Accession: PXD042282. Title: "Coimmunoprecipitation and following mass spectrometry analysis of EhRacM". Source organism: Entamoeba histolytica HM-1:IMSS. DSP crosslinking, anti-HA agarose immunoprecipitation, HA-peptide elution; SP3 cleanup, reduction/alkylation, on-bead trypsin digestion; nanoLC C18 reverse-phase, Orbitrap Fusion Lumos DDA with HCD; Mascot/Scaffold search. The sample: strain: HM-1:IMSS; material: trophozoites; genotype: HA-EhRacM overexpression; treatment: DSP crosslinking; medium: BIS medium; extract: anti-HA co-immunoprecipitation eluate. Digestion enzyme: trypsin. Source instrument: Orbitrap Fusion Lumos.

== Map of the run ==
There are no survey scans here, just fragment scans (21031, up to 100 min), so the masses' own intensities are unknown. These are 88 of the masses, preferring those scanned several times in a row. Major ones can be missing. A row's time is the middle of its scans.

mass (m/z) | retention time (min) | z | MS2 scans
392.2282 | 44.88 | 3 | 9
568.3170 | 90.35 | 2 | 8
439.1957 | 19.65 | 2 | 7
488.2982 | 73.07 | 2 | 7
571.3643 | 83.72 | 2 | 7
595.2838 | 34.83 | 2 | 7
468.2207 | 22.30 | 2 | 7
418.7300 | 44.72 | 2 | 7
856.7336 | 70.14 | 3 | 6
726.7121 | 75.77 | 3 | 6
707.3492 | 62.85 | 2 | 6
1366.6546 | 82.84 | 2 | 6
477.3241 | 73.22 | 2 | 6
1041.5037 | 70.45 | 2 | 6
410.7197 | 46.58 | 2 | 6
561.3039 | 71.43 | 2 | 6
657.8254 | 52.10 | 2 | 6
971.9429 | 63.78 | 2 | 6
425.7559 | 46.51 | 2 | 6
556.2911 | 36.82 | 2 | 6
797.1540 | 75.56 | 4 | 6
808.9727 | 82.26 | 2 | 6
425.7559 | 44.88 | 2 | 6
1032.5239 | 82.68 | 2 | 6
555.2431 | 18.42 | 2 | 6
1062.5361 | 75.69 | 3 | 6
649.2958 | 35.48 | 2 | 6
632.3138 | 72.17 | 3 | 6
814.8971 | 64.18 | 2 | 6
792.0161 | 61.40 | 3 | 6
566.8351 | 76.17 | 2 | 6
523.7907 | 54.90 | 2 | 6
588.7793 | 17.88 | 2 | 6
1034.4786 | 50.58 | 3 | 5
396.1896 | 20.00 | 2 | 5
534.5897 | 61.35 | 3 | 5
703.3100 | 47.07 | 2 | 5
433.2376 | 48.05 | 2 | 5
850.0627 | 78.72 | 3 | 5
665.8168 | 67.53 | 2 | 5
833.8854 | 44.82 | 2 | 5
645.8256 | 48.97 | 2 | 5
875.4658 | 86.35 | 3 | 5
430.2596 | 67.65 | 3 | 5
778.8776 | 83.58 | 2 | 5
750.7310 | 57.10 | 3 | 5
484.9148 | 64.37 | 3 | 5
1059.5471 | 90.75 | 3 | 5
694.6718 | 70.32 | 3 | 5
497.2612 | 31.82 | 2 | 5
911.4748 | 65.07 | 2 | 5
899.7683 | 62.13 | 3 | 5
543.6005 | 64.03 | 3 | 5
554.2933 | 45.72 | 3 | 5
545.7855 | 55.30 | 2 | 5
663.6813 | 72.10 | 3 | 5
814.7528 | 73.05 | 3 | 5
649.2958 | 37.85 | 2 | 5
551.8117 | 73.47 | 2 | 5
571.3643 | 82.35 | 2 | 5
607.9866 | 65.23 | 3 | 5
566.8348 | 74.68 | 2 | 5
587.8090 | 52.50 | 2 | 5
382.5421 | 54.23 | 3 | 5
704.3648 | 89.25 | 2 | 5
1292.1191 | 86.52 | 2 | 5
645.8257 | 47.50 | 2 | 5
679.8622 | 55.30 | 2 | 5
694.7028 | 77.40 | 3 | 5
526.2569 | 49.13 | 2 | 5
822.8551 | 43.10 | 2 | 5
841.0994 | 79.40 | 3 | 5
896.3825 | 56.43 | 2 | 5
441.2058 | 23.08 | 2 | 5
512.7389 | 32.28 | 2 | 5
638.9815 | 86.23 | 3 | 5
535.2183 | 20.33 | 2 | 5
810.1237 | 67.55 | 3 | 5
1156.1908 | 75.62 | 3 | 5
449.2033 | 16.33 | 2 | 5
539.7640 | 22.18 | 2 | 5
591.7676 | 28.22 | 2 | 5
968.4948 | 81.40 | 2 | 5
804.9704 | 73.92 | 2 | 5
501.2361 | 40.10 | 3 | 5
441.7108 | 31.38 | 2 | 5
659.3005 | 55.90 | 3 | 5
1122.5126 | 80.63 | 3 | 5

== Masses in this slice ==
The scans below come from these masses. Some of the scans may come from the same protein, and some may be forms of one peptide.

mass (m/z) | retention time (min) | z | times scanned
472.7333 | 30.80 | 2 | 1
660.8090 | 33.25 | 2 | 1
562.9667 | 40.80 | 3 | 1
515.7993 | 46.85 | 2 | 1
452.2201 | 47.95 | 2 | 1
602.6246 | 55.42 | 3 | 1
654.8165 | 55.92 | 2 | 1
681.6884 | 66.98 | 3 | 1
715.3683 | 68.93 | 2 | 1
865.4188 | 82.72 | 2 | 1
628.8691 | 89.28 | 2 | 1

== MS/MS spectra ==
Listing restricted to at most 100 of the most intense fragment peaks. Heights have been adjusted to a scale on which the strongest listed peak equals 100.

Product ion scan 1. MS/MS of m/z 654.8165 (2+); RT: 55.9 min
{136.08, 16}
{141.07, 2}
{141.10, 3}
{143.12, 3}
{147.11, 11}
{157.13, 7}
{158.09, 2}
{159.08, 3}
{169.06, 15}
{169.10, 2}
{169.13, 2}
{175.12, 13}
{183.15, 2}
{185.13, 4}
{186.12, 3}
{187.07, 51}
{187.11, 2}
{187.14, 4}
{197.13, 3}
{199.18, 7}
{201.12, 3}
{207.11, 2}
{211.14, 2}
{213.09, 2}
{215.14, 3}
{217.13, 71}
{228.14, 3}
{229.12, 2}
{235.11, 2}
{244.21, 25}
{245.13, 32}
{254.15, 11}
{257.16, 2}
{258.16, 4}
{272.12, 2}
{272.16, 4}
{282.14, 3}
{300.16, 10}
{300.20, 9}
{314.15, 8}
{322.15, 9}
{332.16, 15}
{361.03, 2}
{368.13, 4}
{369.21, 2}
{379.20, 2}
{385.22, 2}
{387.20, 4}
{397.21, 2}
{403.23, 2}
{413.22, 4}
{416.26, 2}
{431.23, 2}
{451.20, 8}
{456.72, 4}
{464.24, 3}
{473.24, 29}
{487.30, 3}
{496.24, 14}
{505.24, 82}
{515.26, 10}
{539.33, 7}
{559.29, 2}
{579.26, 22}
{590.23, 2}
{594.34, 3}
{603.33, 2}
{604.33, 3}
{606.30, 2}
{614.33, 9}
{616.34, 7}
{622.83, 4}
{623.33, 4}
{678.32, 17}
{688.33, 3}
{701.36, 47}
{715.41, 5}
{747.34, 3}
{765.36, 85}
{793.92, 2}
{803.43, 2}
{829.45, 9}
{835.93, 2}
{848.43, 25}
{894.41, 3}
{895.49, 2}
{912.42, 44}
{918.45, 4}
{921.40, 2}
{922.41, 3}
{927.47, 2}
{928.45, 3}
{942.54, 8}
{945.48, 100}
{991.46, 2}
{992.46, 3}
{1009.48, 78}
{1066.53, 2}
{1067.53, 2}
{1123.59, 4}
Annotation: 158.09: y1-17, 159.08: a2, 169.06: b2-18, 169.10: int(SV-18), 175.12: y1, 183.15: int(IP-28), 187.07: b2, 187.11: int(SV), 207.11: int(FS-28), 211.14: int(IP), 217.13: int(PF-28), 228.14: int(VQ), 235.11: int(FS), 245.13: int(PF), 258.16: y2-64, 272.16: a3, 282.14: b3-18, 300.16: b3, 314.15: int(PFS-18), 322.15: y2, 332.16: int(PFS), 369.21: a4, 379.20: b4-18, 387.20: y3-64, 397.21: b4, 431.23: int(PFSV), 451.20: y3, 456.72: y7(2+), 473.24: y8-64(2+), 496.24: y8-18(2+), 505.24: y8(2+), 515.26: y4-64, 559.29: int(PFSVQ), 579.26: y4, 614.33: y5-64, 678.32: y5, 688.33: int(PFSVQE), 701.36: y6-64, 747.34: y6-18, 765.36: y6, 848.43: y7-64, 894.41: y7-18, 912.42: y7, 945.48: y8-64, 991.46: y8-18, 992.46: y8-17, 1009.48: y8
Interpretation: EGIPFSVQEM[Oxidation]R (confidence 0.99)

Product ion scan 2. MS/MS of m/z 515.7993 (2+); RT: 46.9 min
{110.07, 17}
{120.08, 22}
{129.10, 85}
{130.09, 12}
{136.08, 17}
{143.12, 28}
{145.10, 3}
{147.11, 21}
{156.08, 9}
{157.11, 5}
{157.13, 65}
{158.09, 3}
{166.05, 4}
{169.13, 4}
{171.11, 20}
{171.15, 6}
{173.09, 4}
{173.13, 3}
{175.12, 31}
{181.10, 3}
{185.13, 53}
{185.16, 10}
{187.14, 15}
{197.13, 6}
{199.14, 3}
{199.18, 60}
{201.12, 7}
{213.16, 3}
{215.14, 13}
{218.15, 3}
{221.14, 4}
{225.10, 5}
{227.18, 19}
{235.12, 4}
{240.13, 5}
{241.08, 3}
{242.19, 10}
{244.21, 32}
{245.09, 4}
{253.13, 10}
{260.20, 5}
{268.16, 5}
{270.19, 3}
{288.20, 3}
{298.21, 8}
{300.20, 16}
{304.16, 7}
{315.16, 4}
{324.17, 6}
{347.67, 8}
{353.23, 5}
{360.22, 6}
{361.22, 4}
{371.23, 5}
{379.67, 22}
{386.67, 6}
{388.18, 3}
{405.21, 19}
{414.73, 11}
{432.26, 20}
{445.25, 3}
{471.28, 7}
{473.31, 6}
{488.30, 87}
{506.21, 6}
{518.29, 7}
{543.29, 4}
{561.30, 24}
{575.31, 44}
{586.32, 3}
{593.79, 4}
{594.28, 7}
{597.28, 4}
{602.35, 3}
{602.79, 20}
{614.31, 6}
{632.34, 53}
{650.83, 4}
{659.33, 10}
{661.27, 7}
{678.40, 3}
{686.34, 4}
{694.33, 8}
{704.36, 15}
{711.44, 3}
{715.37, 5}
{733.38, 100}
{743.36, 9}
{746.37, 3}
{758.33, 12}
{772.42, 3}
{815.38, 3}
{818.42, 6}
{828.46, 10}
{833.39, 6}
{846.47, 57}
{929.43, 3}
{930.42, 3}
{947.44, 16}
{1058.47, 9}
Annotation: 157.11: y1-18, 157.13: a2, 158.09: y1-17, 175.12: y1, 185.13: b2, 298.21: b3, 361.22: y3, 414.73: y8-18(2+), 432.26: y4, 471.28: y9-18(2+), 543.29: y5-18, 561.30: y5, 632.34: y6, 715.37: y7-18, 733.38: y7, 828.46: y8-18, 846.47: y8
Interpretation: ALLTAEASVR (confidence 0.99)
Looks chimeric with: LLLKENEEGLTER [z=3] - 227.18: b2, 304.16: y2, 405.21: y3, 518.29: y4, 575.31: y5, 704.36: y6, 711.44: b6, 947.44: y8

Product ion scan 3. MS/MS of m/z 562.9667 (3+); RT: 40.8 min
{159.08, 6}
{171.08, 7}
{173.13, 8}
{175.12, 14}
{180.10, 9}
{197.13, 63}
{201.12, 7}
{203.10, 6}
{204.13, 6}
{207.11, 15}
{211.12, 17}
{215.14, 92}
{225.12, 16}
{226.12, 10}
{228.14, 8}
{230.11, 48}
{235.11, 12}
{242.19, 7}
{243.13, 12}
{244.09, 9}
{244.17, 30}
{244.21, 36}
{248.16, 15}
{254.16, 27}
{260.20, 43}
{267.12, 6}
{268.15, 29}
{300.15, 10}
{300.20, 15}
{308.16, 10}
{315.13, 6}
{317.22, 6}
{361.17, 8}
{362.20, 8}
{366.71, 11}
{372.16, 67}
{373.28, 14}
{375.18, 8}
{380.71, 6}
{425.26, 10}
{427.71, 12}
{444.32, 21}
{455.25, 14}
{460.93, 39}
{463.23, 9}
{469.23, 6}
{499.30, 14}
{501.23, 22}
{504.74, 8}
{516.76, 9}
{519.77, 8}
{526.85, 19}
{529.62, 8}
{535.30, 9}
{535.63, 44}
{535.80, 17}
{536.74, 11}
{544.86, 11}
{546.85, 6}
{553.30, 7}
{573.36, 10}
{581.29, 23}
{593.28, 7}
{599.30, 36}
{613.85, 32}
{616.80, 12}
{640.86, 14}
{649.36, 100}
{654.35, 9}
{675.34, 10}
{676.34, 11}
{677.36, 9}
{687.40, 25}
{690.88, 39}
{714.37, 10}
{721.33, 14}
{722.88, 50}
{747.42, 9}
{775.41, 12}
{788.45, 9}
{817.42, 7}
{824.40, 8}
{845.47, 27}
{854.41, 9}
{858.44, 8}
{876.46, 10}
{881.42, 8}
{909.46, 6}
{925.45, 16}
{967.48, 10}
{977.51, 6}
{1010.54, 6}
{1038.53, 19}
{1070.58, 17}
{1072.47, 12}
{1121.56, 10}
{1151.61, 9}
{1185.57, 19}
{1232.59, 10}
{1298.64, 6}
Annotation: 215.14: a2, 225.12: b2-18, 242.19: y2-18, 243.13: b2, 260.20: y2, 300.15: b5-18(2+), 315.13: int(NEA), 372.16: b3-18, 373.28: y3, 375.18: int(M[Oxidation]AR), 444.32: y4, 535.80: y10(2+), 573.36: y5, 599.30: b5-18, 613.85: y11(2+), 640.86: y12-17(2+), 649.36: y12(2+), 687.40: y6, 690.88: y13-64(2+), 722.88: y13(2+), 788.45: y7, 824.40: b7-18, 845.47: y8, 881.42: b8-18, 1070.58: y10
Interpretation: ELM[Oxidation]ARPQGTNEALIK (confidence 0.99)

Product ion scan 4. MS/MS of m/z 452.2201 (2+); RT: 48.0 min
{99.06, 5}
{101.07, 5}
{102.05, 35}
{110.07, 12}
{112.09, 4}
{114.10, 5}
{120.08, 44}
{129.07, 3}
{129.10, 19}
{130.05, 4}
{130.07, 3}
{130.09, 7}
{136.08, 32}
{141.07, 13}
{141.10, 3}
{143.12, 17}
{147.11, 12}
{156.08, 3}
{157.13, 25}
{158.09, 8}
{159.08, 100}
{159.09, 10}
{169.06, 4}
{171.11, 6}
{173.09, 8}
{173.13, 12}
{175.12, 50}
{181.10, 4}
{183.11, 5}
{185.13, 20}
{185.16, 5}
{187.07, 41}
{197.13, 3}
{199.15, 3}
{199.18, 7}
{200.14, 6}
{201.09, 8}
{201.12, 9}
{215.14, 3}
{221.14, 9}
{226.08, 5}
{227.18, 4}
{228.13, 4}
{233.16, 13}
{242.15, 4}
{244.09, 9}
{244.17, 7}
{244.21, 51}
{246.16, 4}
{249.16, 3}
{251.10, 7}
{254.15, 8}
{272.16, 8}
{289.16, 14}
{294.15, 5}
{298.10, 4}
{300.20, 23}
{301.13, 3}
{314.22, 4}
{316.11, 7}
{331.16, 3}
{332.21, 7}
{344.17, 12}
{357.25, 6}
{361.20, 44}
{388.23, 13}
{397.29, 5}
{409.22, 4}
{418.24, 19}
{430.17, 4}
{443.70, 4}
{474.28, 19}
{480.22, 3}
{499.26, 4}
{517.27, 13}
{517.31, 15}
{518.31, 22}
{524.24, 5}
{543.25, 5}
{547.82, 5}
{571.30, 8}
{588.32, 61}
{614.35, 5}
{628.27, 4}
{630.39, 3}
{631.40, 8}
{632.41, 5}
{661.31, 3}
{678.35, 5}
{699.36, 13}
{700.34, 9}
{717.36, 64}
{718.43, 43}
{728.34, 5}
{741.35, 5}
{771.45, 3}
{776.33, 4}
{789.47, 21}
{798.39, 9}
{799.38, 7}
Annotation: 102.05: imm E, 112.09: imm R-17, 158.09: y1-17, 159.08: a2, 159.09: imm W, 169.06: b2-18, 175.12: y1, 187.07: b2, 298.10: b3-18, 316.11: b3, 344.17: y2-17, 361.20: y2, 443.70: precursor-17(2+), 474.28: y3, 543.25: int(ENIW), 571.30: y4-17, 588.32: y4, 699.36: y5-18, 700.34: y5-17, 717.36: y5
Interpretation: DAENIWR (confidence 0.99)

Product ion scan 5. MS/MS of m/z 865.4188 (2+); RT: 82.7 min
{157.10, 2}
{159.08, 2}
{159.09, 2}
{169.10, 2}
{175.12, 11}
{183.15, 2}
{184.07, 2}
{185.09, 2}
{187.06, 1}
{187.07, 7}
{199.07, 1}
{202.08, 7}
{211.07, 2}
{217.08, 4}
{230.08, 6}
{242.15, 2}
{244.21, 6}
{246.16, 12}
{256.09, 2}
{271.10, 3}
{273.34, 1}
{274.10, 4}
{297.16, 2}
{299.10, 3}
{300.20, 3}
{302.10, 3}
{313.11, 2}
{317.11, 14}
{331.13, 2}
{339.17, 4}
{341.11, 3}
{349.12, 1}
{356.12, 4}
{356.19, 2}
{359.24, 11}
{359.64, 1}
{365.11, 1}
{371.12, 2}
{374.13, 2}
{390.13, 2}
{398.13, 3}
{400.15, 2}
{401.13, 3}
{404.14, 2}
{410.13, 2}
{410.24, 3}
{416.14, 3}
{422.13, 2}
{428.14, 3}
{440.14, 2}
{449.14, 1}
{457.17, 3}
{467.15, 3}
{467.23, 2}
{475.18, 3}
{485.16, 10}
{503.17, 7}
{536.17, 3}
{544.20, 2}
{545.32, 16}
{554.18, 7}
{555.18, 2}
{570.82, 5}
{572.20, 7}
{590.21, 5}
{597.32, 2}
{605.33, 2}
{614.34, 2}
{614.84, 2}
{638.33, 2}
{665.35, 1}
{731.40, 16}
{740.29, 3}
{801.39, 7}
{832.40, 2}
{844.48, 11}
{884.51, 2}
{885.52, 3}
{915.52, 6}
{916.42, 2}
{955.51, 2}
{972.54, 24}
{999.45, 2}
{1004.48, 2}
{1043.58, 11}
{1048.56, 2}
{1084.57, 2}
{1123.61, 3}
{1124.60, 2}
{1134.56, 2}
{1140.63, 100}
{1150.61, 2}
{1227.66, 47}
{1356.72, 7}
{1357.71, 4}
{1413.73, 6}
Annotation: 157.10: int(SP-28), 159.08: int(GE-28), 159.09: imm W, 169.10: int(PA), 175.12: y1, 184.07: b3-18, 185.09: int(SP), 187.07: int(GE), 199.07: int(ES-18), 202.08: b3, 217.08: int(ES), 230.08: int(GGD), 242.15: int(GAL), 246.16: y2, 256.09: int(GES-18), 274.10: int(GES), 297.16: int(PAGA), 299.10: b4-18, 302.10: int(DGE), 317.11: b4, 356.12: b5-18, 359.24: y3, 374.13: b5, 410.24: int(PAGAL), 475.18: a6, 485.16: b6-18, 503.17: b6, 545.32: y4, 570.82: y10(2+), 572.20: b7-18, 590.21: b7, 605.33: y11-18(2+), 614.34: y11(2+), 614.84: y11(2+)+i, 731.40: y5, 740.29: b9-18, 844.48: y6, 915.52: y7, 955.51: y8-17, 972.54: y8, 999.45: b12, 1043.58: y9, 1123.61: y10-17, 1140.63: y10, 1227.66: y11, 1413.73: y13
Interpretation: SGGDGESPAGALWWLAR (confidence 0.99)

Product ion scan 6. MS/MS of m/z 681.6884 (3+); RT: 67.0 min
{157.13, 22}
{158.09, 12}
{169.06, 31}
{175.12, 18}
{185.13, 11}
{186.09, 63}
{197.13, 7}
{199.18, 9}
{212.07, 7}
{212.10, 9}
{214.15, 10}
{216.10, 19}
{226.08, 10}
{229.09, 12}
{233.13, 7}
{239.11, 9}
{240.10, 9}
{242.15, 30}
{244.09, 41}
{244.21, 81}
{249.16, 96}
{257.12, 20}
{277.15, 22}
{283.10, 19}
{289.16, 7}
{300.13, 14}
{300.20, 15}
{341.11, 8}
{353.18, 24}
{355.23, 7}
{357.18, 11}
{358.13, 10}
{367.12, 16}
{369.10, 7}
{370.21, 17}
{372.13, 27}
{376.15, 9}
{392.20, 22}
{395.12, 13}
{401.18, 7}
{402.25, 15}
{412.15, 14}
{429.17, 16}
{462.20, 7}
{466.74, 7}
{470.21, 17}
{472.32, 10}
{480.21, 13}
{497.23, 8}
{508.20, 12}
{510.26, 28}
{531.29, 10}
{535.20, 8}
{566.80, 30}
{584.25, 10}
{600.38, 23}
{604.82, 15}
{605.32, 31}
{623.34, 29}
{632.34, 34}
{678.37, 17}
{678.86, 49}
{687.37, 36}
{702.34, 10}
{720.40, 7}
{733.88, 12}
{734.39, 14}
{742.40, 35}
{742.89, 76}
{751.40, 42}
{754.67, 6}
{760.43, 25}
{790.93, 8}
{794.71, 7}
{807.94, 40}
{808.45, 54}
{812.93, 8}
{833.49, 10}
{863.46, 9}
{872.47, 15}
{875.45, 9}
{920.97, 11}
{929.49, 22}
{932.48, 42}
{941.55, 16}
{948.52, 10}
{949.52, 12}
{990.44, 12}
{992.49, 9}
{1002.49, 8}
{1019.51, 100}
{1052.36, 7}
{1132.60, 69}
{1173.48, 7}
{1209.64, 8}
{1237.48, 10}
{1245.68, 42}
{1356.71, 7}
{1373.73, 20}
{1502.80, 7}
Annotation: 158.09: a2, 169.06: b2-17, 175.12: y1, 186.09: b2, 214.15: int(LQ-28), 216.10: int(NE-28), 226.08: int(NE-18), 229.09: int(NN), 242.15: int(LQ), 244.09: int(NE), 257.12: int(QQ), 283.10: b3-17, 289.16: y2, 300.13: b3, 355.23: int(QLL), 357.18: int(NEL), 358.13: int(NNE), 370.21: int(LQQ), 401.18: a4, 402.25: y3, 412.15: b4-17, 429.17: b4, 466.74: y8(2+), 510.26: y9(2+), 531.29: y4, 566.80: y10(2+), 623.34: y11(2+), 632.34: y5, 678.37: y12-18(2+), 678.86: y12-17(2+), 687.37: y12(2+), 742.40: y13-18(2+), 742.89: y13-17(2+), 751.40: y13(2+), 760.43: y6, 807.94: y14(2+), 808.45: y14(2+)+i, 863.46: y15-18(2+), 872.47: y15(2+), 875.45: y7, 920.97: y16-17(2+), 929.49: y16(2+), 932.48: y8, 1002.49: y9-17, 1019.51: y9, 1132.60: y10, 1245.68: y11, 1356.71: y12-17, 1373.73: y12
Interpretation: ANNELQQLLSGDKTELNR (confidence 0.99)

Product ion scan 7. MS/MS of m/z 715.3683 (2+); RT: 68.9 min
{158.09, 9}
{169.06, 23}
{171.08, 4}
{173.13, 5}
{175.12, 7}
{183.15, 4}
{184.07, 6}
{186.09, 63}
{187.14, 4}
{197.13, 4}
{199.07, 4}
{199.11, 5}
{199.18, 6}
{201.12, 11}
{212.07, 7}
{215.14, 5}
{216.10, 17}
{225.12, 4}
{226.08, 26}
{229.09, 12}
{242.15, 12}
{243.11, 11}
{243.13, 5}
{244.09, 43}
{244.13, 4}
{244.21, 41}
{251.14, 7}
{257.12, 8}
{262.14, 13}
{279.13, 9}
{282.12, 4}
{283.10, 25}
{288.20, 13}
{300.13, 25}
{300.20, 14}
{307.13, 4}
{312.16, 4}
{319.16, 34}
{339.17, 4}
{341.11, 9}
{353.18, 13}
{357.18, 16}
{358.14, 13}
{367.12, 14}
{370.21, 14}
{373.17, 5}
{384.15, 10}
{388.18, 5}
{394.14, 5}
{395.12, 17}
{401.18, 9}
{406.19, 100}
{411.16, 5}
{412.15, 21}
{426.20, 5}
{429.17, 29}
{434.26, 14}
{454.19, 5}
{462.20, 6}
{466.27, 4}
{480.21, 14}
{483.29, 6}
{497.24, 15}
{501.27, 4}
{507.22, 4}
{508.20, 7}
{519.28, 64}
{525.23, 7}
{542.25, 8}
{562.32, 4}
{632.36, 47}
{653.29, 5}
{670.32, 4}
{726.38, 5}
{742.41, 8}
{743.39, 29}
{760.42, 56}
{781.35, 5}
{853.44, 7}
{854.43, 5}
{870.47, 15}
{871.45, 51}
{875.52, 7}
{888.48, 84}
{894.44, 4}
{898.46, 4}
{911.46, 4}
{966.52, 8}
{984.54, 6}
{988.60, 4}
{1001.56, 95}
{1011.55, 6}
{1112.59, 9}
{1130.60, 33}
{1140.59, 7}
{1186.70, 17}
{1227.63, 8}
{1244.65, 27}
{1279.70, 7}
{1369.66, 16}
Against scan 6, this peptide measures about 613.32 Da lighter. The peaks in common include that scan's b2, b3 and b4. Shifted by that mass: scan 6's y7 to 262.14 (y2 here), y8 to 319.16 (y3 here), y9 to 406.19 (y4 here), y10 to 519.28 (y5 here), y11 to 632.36 (y6 here).
Annotation: 158.09: a2, 169.06: b2-17, 173.13: int(LS-28), 186.09: b2, 201.12: int(LS), 215.14: int(EL-28), 216.10: int(NE-28), 225.12: int(EL-18), 226.08: int(NE-18), 229.09: int(NN), 242.15: int(LQ), 243.13: int(EL), 244.09: int(NE), 244.13: y2-18, 257.12: int(QQ), 262.14: y2, 282.12: b3-18, 283.10: b3-17, 300.13: b3, 319.16: y3, 339.17: int(NEL-18), 357.18: int(NEL), 358.14: int(NNE), 370.21: int(LQQ), 373.17: int(LSGD), 388.18: y4-18, 401.18: a4, 406.19: y4, 411.16: b4-18, 412.15: b4-17, 429.17: b4, 483.29: int(LQQL), 501.27: y5-18, 519.28: y5, 525.23: b5-17, 542.25: b5, 632.36: y6, 653.29: b6-17, 670.32: b6, 742.41: y7-18, 743.39: y7-17, 760.42: y7, 781.35: b7-17, 870.47: y8-18, 871.45: y8-17, 888.48: y8, 894.44: b8-17, 911.46: b8, 984.54: y9-17, 1001.56: y9, 1112.59: y10-18, 1130.60: y10, 1227.63: y11-17, 1244.65: y11
Interpretation: ANNELQQLLSGDK (confidence 0.99)

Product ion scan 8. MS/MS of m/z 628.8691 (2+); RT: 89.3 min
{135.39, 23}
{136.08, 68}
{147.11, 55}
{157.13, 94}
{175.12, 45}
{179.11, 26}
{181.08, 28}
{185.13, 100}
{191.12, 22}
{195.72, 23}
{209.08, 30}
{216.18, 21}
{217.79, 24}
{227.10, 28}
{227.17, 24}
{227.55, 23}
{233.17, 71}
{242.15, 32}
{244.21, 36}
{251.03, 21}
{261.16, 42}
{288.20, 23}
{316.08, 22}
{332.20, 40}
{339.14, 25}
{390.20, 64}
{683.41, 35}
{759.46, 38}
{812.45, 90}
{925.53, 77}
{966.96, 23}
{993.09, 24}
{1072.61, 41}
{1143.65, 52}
Annotation: 136.08: imm Y, 147.11: y1, 157.13: a2, 185.13: b2, 227.17: int(LL), 233.17: int(FI-28), 261.16: int(FI), 332.20: b3, 390.20: int(FIE), 683.41: y5, 812.45: y6, 925.53: y7, 1072.61: y8, 1143.65: y9
Interpretation: IAFIEFLLYK (confidence 0.99)

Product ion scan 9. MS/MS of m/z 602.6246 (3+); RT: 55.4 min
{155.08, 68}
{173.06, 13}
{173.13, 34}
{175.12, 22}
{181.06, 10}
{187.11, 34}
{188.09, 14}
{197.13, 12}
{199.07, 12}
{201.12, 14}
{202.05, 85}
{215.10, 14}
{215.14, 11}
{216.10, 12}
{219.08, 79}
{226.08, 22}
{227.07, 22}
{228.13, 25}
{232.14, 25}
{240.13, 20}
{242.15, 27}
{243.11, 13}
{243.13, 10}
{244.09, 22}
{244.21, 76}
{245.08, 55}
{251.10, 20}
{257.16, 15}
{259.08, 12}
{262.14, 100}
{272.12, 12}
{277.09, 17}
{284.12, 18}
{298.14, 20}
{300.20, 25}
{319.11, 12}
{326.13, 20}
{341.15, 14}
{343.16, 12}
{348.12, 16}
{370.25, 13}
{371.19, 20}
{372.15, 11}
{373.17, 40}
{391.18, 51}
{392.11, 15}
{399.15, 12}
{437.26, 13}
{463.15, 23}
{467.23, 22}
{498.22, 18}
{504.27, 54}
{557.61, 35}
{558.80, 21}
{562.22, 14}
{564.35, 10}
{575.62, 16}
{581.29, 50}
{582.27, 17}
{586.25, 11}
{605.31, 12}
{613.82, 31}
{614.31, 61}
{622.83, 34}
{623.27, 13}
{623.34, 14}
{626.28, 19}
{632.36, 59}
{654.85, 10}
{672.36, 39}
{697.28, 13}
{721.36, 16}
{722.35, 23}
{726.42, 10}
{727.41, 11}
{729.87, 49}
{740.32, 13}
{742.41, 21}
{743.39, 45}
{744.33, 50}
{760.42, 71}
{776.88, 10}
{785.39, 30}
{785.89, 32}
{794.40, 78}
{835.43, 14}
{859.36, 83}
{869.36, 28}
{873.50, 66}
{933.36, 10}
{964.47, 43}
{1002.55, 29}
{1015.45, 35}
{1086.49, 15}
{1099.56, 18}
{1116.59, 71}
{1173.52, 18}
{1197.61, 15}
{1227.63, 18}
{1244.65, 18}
Annotation: 155.08: b2-64, 187.11: int(DV-28), 215.10: int(DV), 215.14: int(EI-28), 216.10: int(NE-28), 219.08: b2, 226.08: int(NE-18), 227.07: int(ED-18), 228.13: int(VQ), 242.15: int(IQ), 243.11: int(QN), 243.13: int(EI), 244.09: int(NE), 245.08: int(ED), 257.16: int(QK), 259.08: int(M[Oxidation]E-18), 262.14: y2, 277.09: int(M[Oxidation]E), 284.12: b3-64, 343.16: int(DVQ), 348.12: b3, 370.25: int(IQK), 371.19: int(EIQ), 372.15: int(QNE), 373.17: y3-18, 391.18: y3, 392.11: int(M[Oxidation]ED), 399.15: b4-64, 437.26: y7(2+), 463.15: b4, 498.22: b5-64, 504.27: y4, 558.80: y9(2+), 562.22: b5, 613.82: y10-18(2+), 614.31: y10-17(2+), 622.83: y10(2+), 626.28: b6-64, 632.36: y5, 672.36: y11(2+), 721.36: y12-17(2+), 729.87: y12(2+), 740.32: b7-64, 742.41: y6-18, 743.39: y6-17, 760.42: y6, 785.39: y13-18(2+), 785.89: y13-17(2+), 794.40: y13(2+), 869.36: b8-64, 873.50: y7, 933.36: b8, 1002.55: y8, 1099.56: y9-17, 1116.59: y9, 1227.63: y10-17, 1244.65: y10
Interpretation: AM[Oxidation]EDVQNEIQKIEDK (confidence 0.99)
Looks chimeric with: GDVSIC[Carbamidomethyl]SAGVDYNYRE [z=3] - 173.06: b2, 272.12: b3, 467.23: y3, 744.33: y5, 859.36: y6, 1015.45: y8, 1086.49: y9, 1173.52: y10

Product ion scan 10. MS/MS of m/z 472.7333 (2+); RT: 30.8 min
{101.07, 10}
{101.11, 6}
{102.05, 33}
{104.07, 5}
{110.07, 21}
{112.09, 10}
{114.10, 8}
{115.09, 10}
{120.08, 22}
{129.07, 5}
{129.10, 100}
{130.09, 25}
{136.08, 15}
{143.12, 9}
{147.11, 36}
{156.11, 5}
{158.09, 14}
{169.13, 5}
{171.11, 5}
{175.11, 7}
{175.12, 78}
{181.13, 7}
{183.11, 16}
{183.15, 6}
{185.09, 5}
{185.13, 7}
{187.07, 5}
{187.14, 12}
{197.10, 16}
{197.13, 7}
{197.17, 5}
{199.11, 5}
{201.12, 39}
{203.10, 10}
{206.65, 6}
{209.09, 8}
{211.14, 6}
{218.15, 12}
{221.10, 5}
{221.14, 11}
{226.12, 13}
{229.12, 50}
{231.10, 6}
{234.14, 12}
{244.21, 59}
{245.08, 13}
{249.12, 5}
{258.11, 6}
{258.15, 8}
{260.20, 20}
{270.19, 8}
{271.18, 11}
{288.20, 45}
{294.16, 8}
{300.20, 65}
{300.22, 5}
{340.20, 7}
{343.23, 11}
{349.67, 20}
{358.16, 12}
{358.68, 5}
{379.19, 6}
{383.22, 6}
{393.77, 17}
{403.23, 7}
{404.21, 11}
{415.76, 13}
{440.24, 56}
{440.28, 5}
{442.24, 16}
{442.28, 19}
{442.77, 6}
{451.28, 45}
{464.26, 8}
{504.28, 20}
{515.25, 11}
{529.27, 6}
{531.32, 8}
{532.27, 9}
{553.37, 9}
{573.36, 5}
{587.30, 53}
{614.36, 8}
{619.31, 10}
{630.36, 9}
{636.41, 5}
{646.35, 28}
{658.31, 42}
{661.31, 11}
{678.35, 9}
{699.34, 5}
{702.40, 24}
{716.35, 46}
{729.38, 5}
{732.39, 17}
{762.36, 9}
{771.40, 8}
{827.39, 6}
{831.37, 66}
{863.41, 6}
Annotation: 102.05: imm E, 110.07: imm H, 112.09: imm R-17, 120.08: imm F, 158.09: y1-17, 175.12: y1, 201.12: a2, 229.12: b2, 294.16: y5(2+), 349.67: y6-18(2+), 358.16: b3, 358.68: y6(2+), 383.22: y3, 440.24: y4, 587.30: y5, 716.35: y6, 831.37: y7
Interpretation: LDEFGAHR (confidence 0.99)
Looks chimeric with: KITPITTEQGEAK [z=3] - 147.11: y1, 218.15: y2, 343.23: b3, 404.21: y4, 532.27: y5, 553.37: b5, 661.31: y6, 762.36: y7, 863.41: y8

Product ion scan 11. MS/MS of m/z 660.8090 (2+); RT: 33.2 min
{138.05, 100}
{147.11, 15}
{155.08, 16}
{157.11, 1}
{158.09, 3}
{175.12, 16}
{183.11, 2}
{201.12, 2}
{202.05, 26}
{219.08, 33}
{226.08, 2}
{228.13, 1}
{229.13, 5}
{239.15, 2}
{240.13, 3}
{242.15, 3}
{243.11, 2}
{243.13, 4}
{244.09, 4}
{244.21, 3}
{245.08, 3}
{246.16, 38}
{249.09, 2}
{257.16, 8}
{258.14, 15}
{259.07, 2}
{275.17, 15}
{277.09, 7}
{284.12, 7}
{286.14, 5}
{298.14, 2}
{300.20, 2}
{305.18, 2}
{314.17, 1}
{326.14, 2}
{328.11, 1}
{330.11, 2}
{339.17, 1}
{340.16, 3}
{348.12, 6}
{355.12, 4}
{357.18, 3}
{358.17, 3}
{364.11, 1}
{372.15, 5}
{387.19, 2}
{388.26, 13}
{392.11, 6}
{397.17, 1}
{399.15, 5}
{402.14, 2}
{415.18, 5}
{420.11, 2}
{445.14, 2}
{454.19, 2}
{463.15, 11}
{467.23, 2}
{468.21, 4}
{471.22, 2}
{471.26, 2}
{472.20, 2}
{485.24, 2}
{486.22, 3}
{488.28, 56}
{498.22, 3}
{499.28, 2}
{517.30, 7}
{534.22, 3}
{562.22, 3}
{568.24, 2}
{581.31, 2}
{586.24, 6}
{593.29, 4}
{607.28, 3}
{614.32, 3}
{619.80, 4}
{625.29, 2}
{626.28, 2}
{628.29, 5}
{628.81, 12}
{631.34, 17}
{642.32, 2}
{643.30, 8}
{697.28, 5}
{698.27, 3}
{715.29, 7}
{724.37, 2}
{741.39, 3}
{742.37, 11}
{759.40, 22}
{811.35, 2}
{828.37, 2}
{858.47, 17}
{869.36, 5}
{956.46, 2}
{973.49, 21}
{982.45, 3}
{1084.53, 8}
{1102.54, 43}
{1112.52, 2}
Relative to scan 9, this peptide measures about 485.25 Da lighter. The peaks in common include that scan's b2, b3, b4 and b5. Moved by the same mass: that scan's y5 to 147.11 (y1 here), y6 to 275.17 (y2 here), y7 to 388.26 (y3 here), y8 to 517.30 (y4 here), y9 to 631.34 (y5 here).
Annotation: 147.11: y1, 155.08: b2-64, 219.08: b2, 257.16: y2-18, 258.14: y2-17, 275.17: y2, 284.12: b3-64, 330.11: b3-18, 339.17: int(NEI-18), 348.12: b3, 357.18: int(NEI), 372.15: int(QNE), 388.26: y3, 392.11: int(M[Oxidation]ED), 399.15: b4-64, 445.14: b4-18, 463.15: b4, 471.22: int(VQNE), 472.20: int(EDVQ), 485.24: int(QNEI), 498.22: b5-64, 499.28: y4-18, 517.30: y4, 534.22: a5, 562.22: b5, 593.29: y10-64(2+), 614.32: y5-17, 625.29: y10(2+), 626.28: b6-64, 628.81: precursor-64(2+), 631.34: y5, 741.39: y6-18, 742.37: y6-17, 759.40: y6, 858.47: y7, 869.36: b8-64, 956.46: y8-17, 973.49: y8, 982.45: b9-64, 1084.53: y9-18, 1102.54: y9
Interpretation: AM[Oxidation]EDVQNEIQK (confidence 0.99)

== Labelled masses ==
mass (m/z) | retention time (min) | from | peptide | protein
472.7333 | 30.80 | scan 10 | LDEFGAHR | Calcium-regulated actin-bundling protein C-terminal domain-containing protein (C4M711)
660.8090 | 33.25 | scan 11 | AM[Oxidation]EDVQNEIQK | Calcium-regulated actin-bundling protein C-terminal domain-containing protein (C4M711)
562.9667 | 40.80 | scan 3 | ELM[Oxidation]ARPQGTNEALIK | Calcium-regulated actin-bundling protein C-terminal domain-containing protein (C4M711)
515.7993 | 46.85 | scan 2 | ALLTAEASVR | Calcium-regulated actin-bundling protein C-terminal domain-containing protein (C4M711)
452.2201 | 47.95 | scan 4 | DAENIWR | Calcium-regulated actin-bundling protein C-terminal domain-containing protein (C4M711)
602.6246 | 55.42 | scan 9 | AM[Oxidation]EDVQNEIQKIEDK | Calcium-regulated actin-bundling protein C-terminal domain-containing protein (C4M711)
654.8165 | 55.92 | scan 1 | EGIPFSVQEM[Oxidation]R | Calcium-regulated actin-bundling protein C-terminal domain-containing protein (C4M711)
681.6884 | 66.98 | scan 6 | ANNELQQLLSGDKTELNR | Calcium-regulated actin-bundling protein C-terminal domain-containing protein (C4M711)
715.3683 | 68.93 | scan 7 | ANNELQQLLSGDK | Calcium-regulated actin-bundling protein C-terminal domain-containing protein (C4M711)
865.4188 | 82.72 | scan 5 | SGGDGESPAGALWWLAR | Calcium-regulated actin-bundling protein C-terminal domain-containing protein (C4M711)
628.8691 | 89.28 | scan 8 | IAFIEFLLYK | Calcium-regulated actin-bundling protein C-terminal domain-containing protein (C4M711)

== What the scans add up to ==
- Scans 1, 2, 3, 4, 5, 6, 7, 8, 9, 10 and 11: 11 peptides of Calcium-regulated actin-bundling protein C-terminal domain-containing protein (EHI_189930, C4M711). These scans cover residues 29-35, 54-61, 66-76, 89-98, 105-119, 123-137, 156-183 and 188-204 of its 222 residues.